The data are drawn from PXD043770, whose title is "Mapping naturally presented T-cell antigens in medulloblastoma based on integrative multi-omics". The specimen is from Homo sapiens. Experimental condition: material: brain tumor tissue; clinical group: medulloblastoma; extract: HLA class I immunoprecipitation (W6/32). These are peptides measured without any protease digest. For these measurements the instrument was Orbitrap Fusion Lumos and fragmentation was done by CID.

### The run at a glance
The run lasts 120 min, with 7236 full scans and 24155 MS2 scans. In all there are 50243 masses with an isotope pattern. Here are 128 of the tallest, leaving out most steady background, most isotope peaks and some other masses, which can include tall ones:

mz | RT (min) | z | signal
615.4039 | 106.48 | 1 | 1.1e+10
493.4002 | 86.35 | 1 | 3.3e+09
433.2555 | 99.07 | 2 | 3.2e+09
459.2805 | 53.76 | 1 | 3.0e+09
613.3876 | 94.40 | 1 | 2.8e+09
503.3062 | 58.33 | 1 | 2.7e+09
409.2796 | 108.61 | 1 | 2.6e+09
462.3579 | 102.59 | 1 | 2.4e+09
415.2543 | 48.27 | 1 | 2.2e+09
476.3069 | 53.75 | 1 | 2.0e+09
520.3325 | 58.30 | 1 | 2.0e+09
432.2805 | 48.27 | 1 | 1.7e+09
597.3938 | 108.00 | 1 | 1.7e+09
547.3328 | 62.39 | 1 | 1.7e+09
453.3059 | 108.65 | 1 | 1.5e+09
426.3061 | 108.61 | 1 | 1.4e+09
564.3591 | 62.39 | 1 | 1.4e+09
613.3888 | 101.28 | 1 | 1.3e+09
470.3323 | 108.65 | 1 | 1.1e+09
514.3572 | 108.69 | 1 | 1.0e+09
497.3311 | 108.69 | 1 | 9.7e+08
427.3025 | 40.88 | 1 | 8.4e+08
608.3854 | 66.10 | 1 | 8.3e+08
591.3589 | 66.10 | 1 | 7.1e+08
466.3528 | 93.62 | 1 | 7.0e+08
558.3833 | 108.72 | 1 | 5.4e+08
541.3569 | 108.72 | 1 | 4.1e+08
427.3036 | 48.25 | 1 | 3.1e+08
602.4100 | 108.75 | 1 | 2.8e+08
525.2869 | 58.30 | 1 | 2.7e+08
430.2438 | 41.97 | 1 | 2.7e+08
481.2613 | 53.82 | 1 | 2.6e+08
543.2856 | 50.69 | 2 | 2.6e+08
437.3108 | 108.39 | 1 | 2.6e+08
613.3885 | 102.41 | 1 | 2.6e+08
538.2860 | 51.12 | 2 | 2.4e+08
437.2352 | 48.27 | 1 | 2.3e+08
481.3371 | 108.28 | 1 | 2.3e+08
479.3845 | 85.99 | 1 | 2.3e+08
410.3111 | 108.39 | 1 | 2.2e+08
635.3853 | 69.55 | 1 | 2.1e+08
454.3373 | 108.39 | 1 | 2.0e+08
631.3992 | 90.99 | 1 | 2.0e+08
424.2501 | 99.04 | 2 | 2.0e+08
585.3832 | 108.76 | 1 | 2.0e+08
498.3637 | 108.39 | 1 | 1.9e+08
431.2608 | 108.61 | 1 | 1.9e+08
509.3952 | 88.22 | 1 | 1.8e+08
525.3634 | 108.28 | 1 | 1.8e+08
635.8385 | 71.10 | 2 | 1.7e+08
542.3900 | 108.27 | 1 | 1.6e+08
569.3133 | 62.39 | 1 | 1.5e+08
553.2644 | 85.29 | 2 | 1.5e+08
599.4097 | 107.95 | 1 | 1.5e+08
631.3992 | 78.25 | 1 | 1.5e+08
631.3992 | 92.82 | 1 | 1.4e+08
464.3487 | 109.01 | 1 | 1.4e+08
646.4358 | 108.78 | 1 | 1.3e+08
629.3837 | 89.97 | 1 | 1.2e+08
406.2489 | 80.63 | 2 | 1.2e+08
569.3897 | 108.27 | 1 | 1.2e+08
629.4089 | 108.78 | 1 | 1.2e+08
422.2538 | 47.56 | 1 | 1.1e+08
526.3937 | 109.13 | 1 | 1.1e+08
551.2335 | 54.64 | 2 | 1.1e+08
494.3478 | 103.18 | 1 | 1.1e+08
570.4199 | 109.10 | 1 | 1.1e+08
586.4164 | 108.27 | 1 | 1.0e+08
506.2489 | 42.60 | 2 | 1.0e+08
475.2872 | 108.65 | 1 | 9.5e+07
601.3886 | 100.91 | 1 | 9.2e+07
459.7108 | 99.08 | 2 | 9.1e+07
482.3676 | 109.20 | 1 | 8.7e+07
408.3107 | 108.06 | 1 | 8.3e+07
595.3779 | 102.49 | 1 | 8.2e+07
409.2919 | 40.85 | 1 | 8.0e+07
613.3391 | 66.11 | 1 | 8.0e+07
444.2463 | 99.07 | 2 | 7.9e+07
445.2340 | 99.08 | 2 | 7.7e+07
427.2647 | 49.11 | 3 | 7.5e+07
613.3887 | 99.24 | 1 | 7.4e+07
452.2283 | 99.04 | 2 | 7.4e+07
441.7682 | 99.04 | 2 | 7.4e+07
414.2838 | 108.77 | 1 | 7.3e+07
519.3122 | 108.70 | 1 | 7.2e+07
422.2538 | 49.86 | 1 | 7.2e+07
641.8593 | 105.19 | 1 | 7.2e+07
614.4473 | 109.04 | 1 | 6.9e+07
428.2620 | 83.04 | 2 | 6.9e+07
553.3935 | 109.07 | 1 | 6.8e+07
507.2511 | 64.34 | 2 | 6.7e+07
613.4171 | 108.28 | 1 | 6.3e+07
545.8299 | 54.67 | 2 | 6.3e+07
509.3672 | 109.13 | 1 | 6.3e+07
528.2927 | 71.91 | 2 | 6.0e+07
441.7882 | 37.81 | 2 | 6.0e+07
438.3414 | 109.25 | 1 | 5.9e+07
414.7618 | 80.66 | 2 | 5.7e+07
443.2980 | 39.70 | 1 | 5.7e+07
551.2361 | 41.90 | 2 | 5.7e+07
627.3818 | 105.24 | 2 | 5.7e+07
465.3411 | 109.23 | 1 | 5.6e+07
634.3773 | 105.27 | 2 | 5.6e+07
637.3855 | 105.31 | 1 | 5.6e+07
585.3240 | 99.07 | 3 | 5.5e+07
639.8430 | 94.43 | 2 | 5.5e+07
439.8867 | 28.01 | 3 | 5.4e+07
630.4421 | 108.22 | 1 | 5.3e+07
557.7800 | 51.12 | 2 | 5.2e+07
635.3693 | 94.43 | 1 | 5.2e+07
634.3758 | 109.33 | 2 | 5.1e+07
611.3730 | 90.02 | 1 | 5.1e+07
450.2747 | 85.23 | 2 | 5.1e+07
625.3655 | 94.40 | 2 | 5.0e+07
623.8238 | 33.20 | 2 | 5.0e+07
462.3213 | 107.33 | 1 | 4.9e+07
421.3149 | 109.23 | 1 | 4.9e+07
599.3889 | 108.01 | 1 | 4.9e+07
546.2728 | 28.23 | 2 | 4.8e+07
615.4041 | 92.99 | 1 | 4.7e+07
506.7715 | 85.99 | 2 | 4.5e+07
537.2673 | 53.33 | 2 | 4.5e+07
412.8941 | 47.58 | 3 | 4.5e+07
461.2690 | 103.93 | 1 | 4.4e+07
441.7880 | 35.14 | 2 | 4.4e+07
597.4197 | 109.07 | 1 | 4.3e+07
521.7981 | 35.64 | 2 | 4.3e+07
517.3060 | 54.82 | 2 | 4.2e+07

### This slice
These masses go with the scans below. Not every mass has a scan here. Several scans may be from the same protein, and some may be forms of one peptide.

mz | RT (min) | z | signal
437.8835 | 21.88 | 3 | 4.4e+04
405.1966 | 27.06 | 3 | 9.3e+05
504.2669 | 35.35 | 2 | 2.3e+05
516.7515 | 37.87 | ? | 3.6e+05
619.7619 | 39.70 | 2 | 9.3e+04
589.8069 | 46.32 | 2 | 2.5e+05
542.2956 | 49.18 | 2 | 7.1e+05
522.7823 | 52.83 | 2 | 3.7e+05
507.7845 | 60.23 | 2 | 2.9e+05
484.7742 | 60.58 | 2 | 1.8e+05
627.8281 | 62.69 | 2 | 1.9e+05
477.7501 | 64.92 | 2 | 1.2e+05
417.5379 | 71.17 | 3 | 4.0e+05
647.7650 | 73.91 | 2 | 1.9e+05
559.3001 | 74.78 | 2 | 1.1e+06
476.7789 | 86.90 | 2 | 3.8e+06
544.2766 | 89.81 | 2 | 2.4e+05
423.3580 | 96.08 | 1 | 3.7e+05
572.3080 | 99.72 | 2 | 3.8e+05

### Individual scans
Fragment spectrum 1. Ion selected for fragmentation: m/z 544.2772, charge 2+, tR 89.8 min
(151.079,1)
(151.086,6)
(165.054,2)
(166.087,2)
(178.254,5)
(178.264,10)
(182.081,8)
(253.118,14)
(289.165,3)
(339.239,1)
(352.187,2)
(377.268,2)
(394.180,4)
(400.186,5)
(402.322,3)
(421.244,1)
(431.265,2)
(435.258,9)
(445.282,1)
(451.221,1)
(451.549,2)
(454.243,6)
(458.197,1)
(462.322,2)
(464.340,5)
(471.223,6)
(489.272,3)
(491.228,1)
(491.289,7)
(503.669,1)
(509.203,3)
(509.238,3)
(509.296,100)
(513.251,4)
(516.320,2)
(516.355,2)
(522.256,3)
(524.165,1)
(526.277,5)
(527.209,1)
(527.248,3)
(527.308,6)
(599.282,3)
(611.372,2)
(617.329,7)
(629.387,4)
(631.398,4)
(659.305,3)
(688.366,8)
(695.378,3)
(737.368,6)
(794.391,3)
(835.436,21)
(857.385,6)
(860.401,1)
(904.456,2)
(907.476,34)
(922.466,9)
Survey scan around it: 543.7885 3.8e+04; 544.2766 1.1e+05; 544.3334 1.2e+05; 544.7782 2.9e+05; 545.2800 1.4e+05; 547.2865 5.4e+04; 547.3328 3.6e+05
Ranking:
- VLFEQAFSF (0.99)
Ions assigned:
  166.087 y1
  253.118 y2
  400.186 y3
  471.223 y4
  489.272 b4
  599.282 y5
  617.329 b5
  688.366 b6
  835.436 b7
  857.385 y7-H2O
  904.456 b8-H2O
  922.466 b8
Likely co-fragmented peptide: VFM(+15.99)FPVGLY [z=2] - y1 182.081, y3 352.187, b3 394.180, y6 695.378, b6 737.368, b7 794.391, b8 907.476

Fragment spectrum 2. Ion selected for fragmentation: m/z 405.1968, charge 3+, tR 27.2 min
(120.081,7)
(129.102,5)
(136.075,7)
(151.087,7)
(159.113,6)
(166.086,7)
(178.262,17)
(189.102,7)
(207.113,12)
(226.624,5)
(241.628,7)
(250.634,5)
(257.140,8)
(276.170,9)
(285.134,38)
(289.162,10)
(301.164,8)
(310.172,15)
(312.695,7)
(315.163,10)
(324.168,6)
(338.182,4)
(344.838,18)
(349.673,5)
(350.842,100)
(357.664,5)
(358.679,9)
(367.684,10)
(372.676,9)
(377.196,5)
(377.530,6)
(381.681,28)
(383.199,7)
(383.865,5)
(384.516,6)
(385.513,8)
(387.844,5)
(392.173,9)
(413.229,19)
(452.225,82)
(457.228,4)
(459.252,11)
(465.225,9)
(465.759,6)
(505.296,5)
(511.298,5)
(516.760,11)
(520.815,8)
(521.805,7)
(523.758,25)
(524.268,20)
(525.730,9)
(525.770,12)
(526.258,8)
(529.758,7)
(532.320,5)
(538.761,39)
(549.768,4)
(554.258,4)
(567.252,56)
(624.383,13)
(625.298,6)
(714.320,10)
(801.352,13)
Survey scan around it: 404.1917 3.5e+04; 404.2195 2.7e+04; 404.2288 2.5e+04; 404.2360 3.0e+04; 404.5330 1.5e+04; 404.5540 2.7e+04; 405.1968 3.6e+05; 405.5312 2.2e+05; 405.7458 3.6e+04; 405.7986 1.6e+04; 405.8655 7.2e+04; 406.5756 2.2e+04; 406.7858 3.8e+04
Ranking:
- HFKSFDNRY (0.99)
Ions assigned:
  120.081 imm(F)
  136.075 imm(Y)
  241.628 b4-H2O++
  250.634 b4++
  257.140 a2
  276.170 internal FK
  285.134 b2
  315.163 b5-H2O++
  324.168 b5++
  338.182 y2
  357.664 y5++
  372.676 b6-H2O++
  381.681 b6++
  392.173 y6-H2O++
  413.229 b3
  452.225 y3
  465.225 y7++
  529.758 y8-H2O++
  538.761 y8++
  567.252 y4
  714.320 y5
  801.352 y6

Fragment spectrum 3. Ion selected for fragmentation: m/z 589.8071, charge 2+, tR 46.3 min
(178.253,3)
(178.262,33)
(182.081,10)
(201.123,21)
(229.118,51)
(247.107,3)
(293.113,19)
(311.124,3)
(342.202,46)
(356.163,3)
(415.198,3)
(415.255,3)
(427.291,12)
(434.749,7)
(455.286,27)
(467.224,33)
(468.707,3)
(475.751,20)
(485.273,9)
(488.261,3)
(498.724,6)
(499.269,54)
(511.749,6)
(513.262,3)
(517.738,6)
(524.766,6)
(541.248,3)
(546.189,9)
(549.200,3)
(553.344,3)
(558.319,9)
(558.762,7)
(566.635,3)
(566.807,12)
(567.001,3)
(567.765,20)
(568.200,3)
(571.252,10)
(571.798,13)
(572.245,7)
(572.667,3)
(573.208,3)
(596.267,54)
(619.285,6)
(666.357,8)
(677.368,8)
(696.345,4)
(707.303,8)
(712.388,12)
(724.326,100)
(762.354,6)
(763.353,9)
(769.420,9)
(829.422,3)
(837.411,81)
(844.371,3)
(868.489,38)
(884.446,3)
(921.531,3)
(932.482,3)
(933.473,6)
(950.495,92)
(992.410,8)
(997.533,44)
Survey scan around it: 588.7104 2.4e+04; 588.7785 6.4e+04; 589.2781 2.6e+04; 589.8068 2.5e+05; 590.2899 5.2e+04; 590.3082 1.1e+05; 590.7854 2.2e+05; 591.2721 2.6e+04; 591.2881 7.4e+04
Ranking:
- VEILQEREY (0.99)
Ions assigned:
  182.081 y1
  201.123 a2
  229.118 b2
  293.113 y2-H2O
  311.124 y2
  342.202 b3
  427.291 a4
  434.749 b7++
  455.286 b4
  467.224 y3
  475.751 y7++
  499.269 b8++
  596.267 y4
  707.303 y5-NH3
  712.388 b6
  724.326 y5
  837.411 y6
  868.489 b7
  932.482 y7-H2O
  933.473 y7-NH3
  950.495 y7
  997.533 b8

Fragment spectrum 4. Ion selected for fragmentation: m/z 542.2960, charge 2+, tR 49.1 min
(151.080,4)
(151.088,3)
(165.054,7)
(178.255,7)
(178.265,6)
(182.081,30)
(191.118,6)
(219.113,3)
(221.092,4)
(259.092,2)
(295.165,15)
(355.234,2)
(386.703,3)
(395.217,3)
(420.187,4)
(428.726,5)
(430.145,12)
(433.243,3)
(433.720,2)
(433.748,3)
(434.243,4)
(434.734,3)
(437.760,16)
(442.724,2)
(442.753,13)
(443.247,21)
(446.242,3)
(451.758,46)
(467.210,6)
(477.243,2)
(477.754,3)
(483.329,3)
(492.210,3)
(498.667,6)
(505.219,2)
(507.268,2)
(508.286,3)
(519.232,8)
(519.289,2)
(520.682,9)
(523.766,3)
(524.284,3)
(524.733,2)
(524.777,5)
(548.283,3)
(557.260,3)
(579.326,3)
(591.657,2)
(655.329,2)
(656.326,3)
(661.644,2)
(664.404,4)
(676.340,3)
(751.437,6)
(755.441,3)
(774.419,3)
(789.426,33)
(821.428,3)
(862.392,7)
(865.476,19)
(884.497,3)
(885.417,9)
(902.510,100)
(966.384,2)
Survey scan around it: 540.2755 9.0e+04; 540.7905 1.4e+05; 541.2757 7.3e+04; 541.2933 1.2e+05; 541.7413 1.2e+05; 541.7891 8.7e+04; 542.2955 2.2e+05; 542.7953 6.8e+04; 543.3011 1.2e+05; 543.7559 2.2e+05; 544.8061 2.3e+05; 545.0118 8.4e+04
Ranking:
- AFNSKQLLY (0.99)
Ions assigned:
  182.081 y1
  191.118 a2
  219.113 b2
  295.165 y2
  355.234 internal QLL
  386.703 b7-NH3++
  395.217 b7++
  420.187 b4
  433.243 y7++
  442.753 b8-H2O++
  443.247 b8-NH3++
  451.758 b8++
  477.243 internal FNSK
  483.329 internal KQLL
  548.283 b5
  664.404 y5
  676.340 b6
  751.437 y6
  789.426 b7
  865.476 y7
  884.497 b8-H2O
  902.510 b8

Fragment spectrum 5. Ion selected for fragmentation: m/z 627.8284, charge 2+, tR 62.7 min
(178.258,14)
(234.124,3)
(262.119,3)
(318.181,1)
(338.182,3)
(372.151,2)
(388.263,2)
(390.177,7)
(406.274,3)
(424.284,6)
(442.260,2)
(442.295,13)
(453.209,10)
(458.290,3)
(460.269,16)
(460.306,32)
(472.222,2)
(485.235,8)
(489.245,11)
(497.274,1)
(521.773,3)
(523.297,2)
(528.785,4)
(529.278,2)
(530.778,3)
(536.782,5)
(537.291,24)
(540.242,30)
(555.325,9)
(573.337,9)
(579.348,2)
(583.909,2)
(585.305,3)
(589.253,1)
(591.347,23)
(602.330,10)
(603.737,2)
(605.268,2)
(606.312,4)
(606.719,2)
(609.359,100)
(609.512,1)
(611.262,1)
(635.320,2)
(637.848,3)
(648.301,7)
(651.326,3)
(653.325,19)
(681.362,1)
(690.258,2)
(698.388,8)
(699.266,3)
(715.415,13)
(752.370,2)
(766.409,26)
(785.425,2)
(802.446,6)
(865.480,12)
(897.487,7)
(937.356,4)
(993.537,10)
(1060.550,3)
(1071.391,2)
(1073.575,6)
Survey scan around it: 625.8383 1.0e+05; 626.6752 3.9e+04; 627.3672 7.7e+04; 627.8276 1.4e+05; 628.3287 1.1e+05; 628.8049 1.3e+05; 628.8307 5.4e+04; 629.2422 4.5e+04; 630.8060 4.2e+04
Ranking:
- NFQVLLSDRY (0.99)
Ions assigned:
  234.124 a2
  262.119 b2
  338.182 y2
  390.177 b3
  453.209 y3
  472.222 b4-NH3
  489.245 b4
  497.274 y8++
  537.291 b9++
  540.242 y4
  585.305 b5-NH3
  602.330 b5
  635.320 y5-H2O
  653.325 y5
  698.388 b6-NH3
  715.415 b6
  766.409 y6
  785.425 b7-NH3
  802.446 b7
  865.480 y7
  993.537 y8
  1073.575 b9

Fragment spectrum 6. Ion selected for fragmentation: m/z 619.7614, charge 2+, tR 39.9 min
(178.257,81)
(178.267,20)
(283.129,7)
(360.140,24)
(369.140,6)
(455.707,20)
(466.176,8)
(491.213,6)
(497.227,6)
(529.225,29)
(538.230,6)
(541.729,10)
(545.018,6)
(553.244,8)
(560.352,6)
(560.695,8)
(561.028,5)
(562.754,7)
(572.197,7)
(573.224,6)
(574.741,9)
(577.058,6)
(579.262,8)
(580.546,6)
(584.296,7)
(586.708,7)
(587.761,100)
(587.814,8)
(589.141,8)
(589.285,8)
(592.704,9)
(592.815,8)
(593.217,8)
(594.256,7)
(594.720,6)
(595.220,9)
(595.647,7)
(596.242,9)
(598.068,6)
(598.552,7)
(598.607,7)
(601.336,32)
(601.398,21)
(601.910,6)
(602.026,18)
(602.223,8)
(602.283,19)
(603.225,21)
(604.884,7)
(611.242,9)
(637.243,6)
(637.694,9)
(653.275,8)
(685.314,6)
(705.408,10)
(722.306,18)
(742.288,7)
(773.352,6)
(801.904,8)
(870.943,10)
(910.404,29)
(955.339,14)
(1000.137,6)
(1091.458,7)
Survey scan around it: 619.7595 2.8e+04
Ranking:
- (-17.03)-QEQKFEHM(+15.99)Y (0.99)
Ions assigned:
  369.140 b3
  455.707 b7++
  466.176 y3
  491.213 y7-NH3++
  529.225 b8++
  587.761 precursor-CH4SO++
  595.220 y4
  611.242 precursor-NH3++
  742.288 y5
  773.352 b6
  910.404 b7

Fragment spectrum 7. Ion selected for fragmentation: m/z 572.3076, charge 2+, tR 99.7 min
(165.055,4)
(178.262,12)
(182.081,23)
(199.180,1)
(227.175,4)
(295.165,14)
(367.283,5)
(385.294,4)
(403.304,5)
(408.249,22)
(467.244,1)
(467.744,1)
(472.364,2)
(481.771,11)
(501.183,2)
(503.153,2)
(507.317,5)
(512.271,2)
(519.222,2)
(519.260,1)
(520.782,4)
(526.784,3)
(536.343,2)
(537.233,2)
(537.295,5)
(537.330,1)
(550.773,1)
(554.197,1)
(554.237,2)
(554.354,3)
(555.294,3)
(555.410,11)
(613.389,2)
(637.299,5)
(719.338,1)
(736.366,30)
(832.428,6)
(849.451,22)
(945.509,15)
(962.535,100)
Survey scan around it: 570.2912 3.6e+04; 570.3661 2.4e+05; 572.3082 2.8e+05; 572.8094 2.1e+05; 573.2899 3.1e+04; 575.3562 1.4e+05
Ranking:
- FLFNDVLLY (0.99)
Ions assigned:
  182.081 y1
  199.180 internal LL-CO
  227.175 internal LL
  295.165 y2
  408.249 y3
  507.317 y4
  637.299 b5
  719.338 b6-NH3
  736.366 b6
  832.428 b7-NH3
  849.451 b7
  945.509 b8-NH3
  962.535 b8

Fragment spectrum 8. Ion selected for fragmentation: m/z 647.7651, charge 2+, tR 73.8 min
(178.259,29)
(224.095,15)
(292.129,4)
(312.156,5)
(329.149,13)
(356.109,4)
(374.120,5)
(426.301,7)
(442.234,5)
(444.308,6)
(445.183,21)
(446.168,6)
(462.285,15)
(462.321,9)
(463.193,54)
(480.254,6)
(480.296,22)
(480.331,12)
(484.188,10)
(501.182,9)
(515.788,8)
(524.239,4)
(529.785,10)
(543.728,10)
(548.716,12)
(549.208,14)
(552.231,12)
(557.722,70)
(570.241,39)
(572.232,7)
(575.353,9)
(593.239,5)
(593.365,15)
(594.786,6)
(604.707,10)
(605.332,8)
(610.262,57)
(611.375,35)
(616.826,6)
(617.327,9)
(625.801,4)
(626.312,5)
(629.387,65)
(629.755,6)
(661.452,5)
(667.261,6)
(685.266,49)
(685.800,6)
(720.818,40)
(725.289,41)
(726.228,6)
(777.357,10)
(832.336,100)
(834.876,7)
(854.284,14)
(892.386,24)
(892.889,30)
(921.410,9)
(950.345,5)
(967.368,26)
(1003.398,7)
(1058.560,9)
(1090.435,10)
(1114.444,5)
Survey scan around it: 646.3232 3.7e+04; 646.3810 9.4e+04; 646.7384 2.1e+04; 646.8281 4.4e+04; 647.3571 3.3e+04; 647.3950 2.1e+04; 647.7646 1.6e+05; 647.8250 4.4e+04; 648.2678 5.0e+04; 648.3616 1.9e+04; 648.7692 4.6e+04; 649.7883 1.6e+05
Ranking:
- EEDPVDFGNSW (0.99)
Ions assigned:
  292.129 y2
  312.156 internal DPV
  356.109 b3-H2O
  374.120 b3
  445.183 y4-H2O
  446.168 y4-NH3
  463.193 y4
  552.231 b5-H2O
  570.241 b5
  593.239 y5-NH3
  610.262 y5
  667.261 b6-H2O
  685.266 b6
  725.289 y6
  832.336 b7
  921.410 y8
  1003.398 b9
  1090.435 b10

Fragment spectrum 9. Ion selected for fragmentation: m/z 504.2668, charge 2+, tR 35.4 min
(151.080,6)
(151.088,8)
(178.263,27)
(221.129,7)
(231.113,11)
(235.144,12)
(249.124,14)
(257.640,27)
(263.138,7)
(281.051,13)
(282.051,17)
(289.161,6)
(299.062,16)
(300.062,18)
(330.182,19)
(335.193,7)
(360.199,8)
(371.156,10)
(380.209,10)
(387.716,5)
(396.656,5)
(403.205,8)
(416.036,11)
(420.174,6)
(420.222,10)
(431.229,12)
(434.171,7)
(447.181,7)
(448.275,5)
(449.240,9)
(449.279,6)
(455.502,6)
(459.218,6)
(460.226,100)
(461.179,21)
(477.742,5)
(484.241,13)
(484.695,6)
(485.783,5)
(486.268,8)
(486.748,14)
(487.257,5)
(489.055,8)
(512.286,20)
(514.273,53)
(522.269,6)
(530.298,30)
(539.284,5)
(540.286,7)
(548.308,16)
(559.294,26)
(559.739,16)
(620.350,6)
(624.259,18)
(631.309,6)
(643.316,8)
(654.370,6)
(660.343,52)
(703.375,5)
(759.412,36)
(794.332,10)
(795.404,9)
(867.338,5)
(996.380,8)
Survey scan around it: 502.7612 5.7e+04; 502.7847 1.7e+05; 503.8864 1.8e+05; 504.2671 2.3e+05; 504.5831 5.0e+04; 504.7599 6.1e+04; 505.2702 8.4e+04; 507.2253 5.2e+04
Ranking:
- FTVTVGNNR (0.99)
Ions assigned:
  221.129 a2
  231.113 b2-H2O
  249.124 b2
  289.161 y2
  330.182 b3-H2O
  380.209 y7++
  403.205 y3
  431.229 b4-H2O
  449.240 b4
  460.226 y4
  530.298 b5-H2O
  548.308 b5
  559.294 y5
  643.316 y6-NH3
  660.343 y6
  759.412 y7

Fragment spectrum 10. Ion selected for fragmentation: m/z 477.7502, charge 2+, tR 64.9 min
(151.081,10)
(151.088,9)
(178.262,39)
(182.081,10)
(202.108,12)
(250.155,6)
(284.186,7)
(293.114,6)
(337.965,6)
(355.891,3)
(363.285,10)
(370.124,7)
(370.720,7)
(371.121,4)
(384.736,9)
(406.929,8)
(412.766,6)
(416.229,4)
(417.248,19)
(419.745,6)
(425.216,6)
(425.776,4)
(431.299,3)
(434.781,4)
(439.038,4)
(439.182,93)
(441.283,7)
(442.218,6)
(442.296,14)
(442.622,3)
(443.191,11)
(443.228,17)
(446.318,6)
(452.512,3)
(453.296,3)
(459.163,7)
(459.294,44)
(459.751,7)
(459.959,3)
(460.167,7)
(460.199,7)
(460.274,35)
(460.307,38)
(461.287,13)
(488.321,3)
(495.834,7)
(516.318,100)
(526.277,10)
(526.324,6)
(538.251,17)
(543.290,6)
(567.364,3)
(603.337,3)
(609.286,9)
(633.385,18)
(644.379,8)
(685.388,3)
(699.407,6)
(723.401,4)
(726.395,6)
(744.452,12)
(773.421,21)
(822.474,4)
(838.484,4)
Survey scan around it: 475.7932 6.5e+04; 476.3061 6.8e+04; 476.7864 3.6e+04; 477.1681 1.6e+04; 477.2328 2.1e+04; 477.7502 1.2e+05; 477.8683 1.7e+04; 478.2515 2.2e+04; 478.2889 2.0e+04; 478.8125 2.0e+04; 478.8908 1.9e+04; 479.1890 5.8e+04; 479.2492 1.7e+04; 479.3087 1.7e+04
Ranking:
- FVVAVGAEY (0.99)
Ions assigned:
  182.081 y1
  293.114 y2-H2O
  417.248 b4
  439.182 y4
  488.321 a5
  516.318 b5
  538.251 y5
  609.286 y6
  644.379 b7
  773.421 b8

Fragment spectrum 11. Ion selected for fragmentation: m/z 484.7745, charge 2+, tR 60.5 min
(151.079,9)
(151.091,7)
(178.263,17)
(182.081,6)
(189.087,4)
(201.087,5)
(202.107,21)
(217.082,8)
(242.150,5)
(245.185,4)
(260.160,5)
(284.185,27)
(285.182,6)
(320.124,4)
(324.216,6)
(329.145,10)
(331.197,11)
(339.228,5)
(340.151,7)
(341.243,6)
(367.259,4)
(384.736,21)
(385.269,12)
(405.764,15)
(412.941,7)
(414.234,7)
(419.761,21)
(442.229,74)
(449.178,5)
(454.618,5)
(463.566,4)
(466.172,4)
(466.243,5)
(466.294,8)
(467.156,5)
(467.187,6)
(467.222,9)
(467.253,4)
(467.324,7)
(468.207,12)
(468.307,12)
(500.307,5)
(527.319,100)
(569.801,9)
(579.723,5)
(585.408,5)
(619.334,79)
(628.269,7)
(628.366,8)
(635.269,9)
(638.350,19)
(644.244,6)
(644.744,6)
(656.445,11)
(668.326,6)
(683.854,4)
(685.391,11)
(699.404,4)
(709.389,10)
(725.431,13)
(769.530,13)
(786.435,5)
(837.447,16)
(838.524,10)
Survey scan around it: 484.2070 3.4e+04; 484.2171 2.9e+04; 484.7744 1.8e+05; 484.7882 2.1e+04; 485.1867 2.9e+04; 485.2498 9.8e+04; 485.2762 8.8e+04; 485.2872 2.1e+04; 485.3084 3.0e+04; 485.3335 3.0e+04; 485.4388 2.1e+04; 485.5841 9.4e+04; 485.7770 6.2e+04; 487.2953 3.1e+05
Ranking:
- AEQLPVAQI (0.99)
Ions assigned:
  201.087 b2
  242.150 y2-H2O
  260.160 y2
  329.145 b3
  331.197 y3
  414.234 a4
  442.229 b4
  527.319 y5
  638.350 b6
  709.389 b7
  837.447 b8
Likely co-fragmented peptide: AELAARILL [z=2] - y2 245.185, y5 585.408, y6 656.445, b7 725.431, y7 769.530

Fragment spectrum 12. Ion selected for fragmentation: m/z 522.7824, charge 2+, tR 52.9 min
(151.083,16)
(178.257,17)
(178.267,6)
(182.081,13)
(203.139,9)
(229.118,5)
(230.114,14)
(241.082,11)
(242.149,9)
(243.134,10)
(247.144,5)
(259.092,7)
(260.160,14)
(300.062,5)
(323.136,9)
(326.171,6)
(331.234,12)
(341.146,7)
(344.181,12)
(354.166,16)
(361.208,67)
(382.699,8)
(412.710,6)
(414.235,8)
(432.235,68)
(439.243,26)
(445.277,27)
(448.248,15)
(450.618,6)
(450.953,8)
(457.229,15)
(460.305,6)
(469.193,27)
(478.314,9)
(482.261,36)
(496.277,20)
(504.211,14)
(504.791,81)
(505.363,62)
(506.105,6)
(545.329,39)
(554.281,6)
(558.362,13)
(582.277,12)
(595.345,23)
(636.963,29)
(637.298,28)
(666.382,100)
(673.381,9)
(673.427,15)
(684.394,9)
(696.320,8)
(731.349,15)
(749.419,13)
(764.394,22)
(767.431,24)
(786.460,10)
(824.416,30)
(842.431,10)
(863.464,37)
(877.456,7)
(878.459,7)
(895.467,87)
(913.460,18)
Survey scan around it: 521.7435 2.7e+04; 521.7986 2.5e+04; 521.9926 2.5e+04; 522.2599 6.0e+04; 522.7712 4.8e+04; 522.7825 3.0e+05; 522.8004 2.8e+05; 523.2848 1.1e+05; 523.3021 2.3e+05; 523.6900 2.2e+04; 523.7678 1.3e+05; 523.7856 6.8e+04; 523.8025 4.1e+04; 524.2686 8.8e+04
Ranking:
- EELDLNKAL (0.99)
Ions assigned:
  203.139 y2
  241.082 b2-H2O
  259.092 b2
  331.234 y3
  344.181 a3
  354.166 b3-H2O
  412.710 b7-H2O++
  445.277 y4
  457.229 b8++
  469.193 b4-H2O
  558.362 y5
  582.277 b5-H2O
  673.381 y6
  696.320 b6-H2O
  824.416 b7-H2O
  842.431 b7
  913.460 b8

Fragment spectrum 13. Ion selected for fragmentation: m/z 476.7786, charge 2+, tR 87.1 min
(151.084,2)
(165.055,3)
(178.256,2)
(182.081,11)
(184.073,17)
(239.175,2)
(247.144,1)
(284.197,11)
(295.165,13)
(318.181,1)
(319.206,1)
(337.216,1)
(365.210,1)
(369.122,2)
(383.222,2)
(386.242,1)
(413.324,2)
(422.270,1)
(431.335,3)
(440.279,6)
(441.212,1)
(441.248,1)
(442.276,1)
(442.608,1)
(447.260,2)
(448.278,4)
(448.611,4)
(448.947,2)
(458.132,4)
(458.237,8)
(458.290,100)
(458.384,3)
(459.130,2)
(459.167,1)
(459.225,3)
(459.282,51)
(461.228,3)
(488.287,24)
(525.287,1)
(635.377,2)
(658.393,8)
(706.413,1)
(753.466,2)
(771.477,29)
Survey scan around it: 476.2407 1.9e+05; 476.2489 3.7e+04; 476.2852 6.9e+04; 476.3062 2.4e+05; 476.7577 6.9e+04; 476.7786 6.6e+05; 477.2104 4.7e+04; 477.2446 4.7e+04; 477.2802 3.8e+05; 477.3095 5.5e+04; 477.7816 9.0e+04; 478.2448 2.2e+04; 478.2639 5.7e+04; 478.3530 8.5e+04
Ranking:
- FVAGLGLLY (0.95)
Ions assigned:
  182.081 y1
  247.144 b2
  284.197 internal LGL
  295.165 y2
  318.181 b3
  447.260 y4-H2O
  488.287 b5
  635.377 y6
  658.393 b7
  706.413 y7
  753.466 b8-H2O
  771.477 b8

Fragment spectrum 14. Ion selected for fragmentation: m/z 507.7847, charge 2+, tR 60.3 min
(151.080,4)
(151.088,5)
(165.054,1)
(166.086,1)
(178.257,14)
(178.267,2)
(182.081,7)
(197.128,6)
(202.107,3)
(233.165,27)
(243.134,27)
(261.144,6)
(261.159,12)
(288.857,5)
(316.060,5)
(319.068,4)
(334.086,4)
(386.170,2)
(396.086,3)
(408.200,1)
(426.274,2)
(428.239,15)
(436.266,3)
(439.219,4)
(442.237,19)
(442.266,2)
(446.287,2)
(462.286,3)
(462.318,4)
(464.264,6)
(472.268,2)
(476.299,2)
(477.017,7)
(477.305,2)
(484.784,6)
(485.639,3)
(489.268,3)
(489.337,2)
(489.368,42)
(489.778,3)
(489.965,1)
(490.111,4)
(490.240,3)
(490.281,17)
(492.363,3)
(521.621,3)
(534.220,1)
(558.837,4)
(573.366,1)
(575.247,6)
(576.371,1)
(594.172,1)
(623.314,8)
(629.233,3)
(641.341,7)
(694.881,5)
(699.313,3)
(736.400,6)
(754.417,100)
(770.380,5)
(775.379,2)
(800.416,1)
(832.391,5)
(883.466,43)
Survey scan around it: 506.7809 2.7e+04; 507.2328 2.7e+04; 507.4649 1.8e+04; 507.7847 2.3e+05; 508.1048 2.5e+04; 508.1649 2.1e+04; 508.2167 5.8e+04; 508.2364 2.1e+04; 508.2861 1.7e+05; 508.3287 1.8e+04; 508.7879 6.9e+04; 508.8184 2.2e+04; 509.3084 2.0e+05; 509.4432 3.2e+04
Ranking:
- FIGSHVIEL (0.75)
- FIDKHLEI (0.15)
Ions assigned for the leading candidate:
  233.165 a2
  243.134 y2-H2O
  261.144 y2
  261.159 b2
  442.237 b8++
  641.341 b6
  754.417 b7
  883.466 b8

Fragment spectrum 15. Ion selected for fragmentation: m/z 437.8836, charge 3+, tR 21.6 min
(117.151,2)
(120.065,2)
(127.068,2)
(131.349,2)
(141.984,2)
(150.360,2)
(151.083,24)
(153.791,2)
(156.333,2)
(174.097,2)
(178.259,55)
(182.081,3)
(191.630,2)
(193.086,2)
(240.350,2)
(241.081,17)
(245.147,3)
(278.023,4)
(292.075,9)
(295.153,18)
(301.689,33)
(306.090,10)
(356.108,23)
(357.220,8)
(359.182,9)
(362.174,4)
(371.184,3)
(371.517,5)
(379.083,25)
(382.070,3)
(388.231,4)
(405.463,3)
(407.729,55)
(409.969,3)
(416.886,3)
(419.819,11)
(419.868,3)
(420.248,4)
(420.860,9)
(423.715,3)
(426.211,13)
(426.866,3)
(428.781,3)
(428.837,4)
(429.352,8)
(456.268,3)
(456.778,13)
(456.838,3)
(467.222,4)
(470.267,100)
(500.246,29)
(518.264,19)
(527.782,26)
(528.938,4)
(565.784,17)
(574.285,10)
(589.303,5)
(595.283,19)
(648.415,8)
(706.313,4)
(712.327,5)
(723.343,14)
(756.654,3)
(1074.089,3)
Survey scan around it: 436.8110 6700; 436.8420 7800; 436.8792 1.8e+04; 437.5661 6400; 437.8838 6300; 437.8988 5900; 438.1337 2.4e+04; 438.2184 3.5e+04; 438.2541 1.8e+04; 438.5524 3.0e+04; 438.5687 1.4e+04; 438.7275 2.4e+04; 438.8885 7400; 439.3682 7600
Ranking:
- KEM(+15.99)IAQQREY (0.99)
Ions assigned:
  182.081 y1
  295.153 b5++
  359.182 b6++
  362.174 y5++
  467.222 y3
  518.264 b4
  565.784 b9++
  589.303 b5
  595.283 y4
  706.313 y5-NH3
  723.343 y5

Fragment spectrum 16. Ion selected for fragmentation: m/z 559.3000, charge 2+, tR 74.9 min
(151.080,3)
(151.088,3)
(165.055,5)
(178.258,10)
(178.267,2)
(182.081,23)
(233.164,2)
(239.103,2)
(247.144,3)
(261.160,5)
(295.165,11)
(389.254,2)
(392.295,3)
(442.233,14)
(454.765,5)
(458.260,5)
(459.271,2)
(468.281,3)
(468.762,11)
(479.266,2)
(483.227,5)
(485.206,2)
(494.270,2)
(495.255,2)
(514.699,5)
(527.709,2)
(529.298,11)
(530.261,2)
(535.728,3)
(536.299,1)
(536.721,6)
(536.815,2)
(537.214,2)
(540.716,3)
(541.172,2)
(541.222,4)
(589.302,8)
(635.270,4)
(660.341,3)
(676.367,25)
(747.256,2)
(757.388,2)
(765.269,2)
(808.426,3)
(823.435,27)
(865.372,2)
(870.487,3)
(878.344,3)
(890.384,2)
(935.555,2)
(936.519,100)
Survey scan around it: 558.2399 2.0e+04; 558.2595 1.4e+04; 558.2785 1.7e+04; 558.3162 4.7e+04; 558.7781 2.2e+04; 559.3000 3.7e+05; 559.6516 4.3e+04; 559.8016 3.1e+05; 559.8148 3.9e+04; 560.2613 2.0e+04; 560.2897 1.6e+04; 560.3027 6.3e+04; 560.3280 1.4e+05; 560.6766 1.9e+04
Ranking:
- KSLEAFFLY (0.99)
Ions assigned:
  182.081 y1
  233.164 internal FL-CO
  261.160 internal FL
  295.165 y2
  442.233 y3
  458.260 b4
  468.762 b8++
  479.266 internal AFFL
  529.298 b5
  589.302 y4
  660.341 y5
  676.367 b6
  823.435 b7
  936.519 b8

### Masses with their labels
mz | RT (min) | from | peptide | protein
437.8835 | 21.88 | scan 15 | KEM(+15.99)IAQQREY | SMNDC1
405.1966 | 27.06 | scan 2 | HFKSFDNRY | VWF
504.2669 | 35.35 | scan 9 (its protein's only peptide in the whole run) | FTVTVGNNR | TPP2 (rests on one peptide)
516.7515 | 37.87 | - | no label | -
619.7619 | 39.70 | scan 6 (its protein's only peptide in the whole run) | (-17.03)-QEQKFEHM(+15.99)Y | ABCB1 (rests on one peptide)
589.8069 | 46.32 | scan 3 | VEILQEREY | SMARCA2 (or a close relative)
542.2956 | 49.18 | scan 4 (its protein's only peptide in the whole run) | AFNSKQLLY | PTP4A1 (or a close relative) (rests on one peptide)
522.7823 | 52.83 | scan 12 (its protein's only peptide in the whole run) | EELDLNKAL | WAPL (rests on one peptide)
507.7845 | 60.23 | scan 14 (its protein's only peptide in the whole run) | FIGSHVIEL (uncertain) | CLEC16A, if the peptide is right (rests on one peptide)
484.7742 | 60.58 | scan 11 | AEQLPVAQI | PIGK
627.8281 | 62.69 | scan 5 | NFQVLLSDRY | VWF
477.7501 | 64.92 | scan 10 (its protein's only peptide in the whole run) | FVVAVGAEY | NDUFB3 (rests on one peptide)
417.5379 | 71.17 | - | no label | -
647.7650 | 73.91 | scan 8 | EEDPVDFGNSW | VWF
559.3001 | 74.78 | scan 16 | KSLEAFFLY | GEMIN5
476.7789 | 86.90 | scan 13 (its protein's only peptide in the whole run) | FVAGLGLLY | ST7L (rests on one peptide)
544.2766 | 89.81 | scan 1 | VLFEQAFSF | RCOR1 (or a close relative)
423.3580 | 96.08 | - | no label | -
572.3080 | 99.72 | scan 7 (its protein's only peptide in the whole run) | FLFNDVLLY | FARP1 (rests on one peptide)

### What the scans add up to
- Scans 2, 5 and 8: 3 peptides of von Willebrand factor (VWF, P04275). These scans cover residues 145-154, 395-403 and 1015-1025 of its 2813 residues.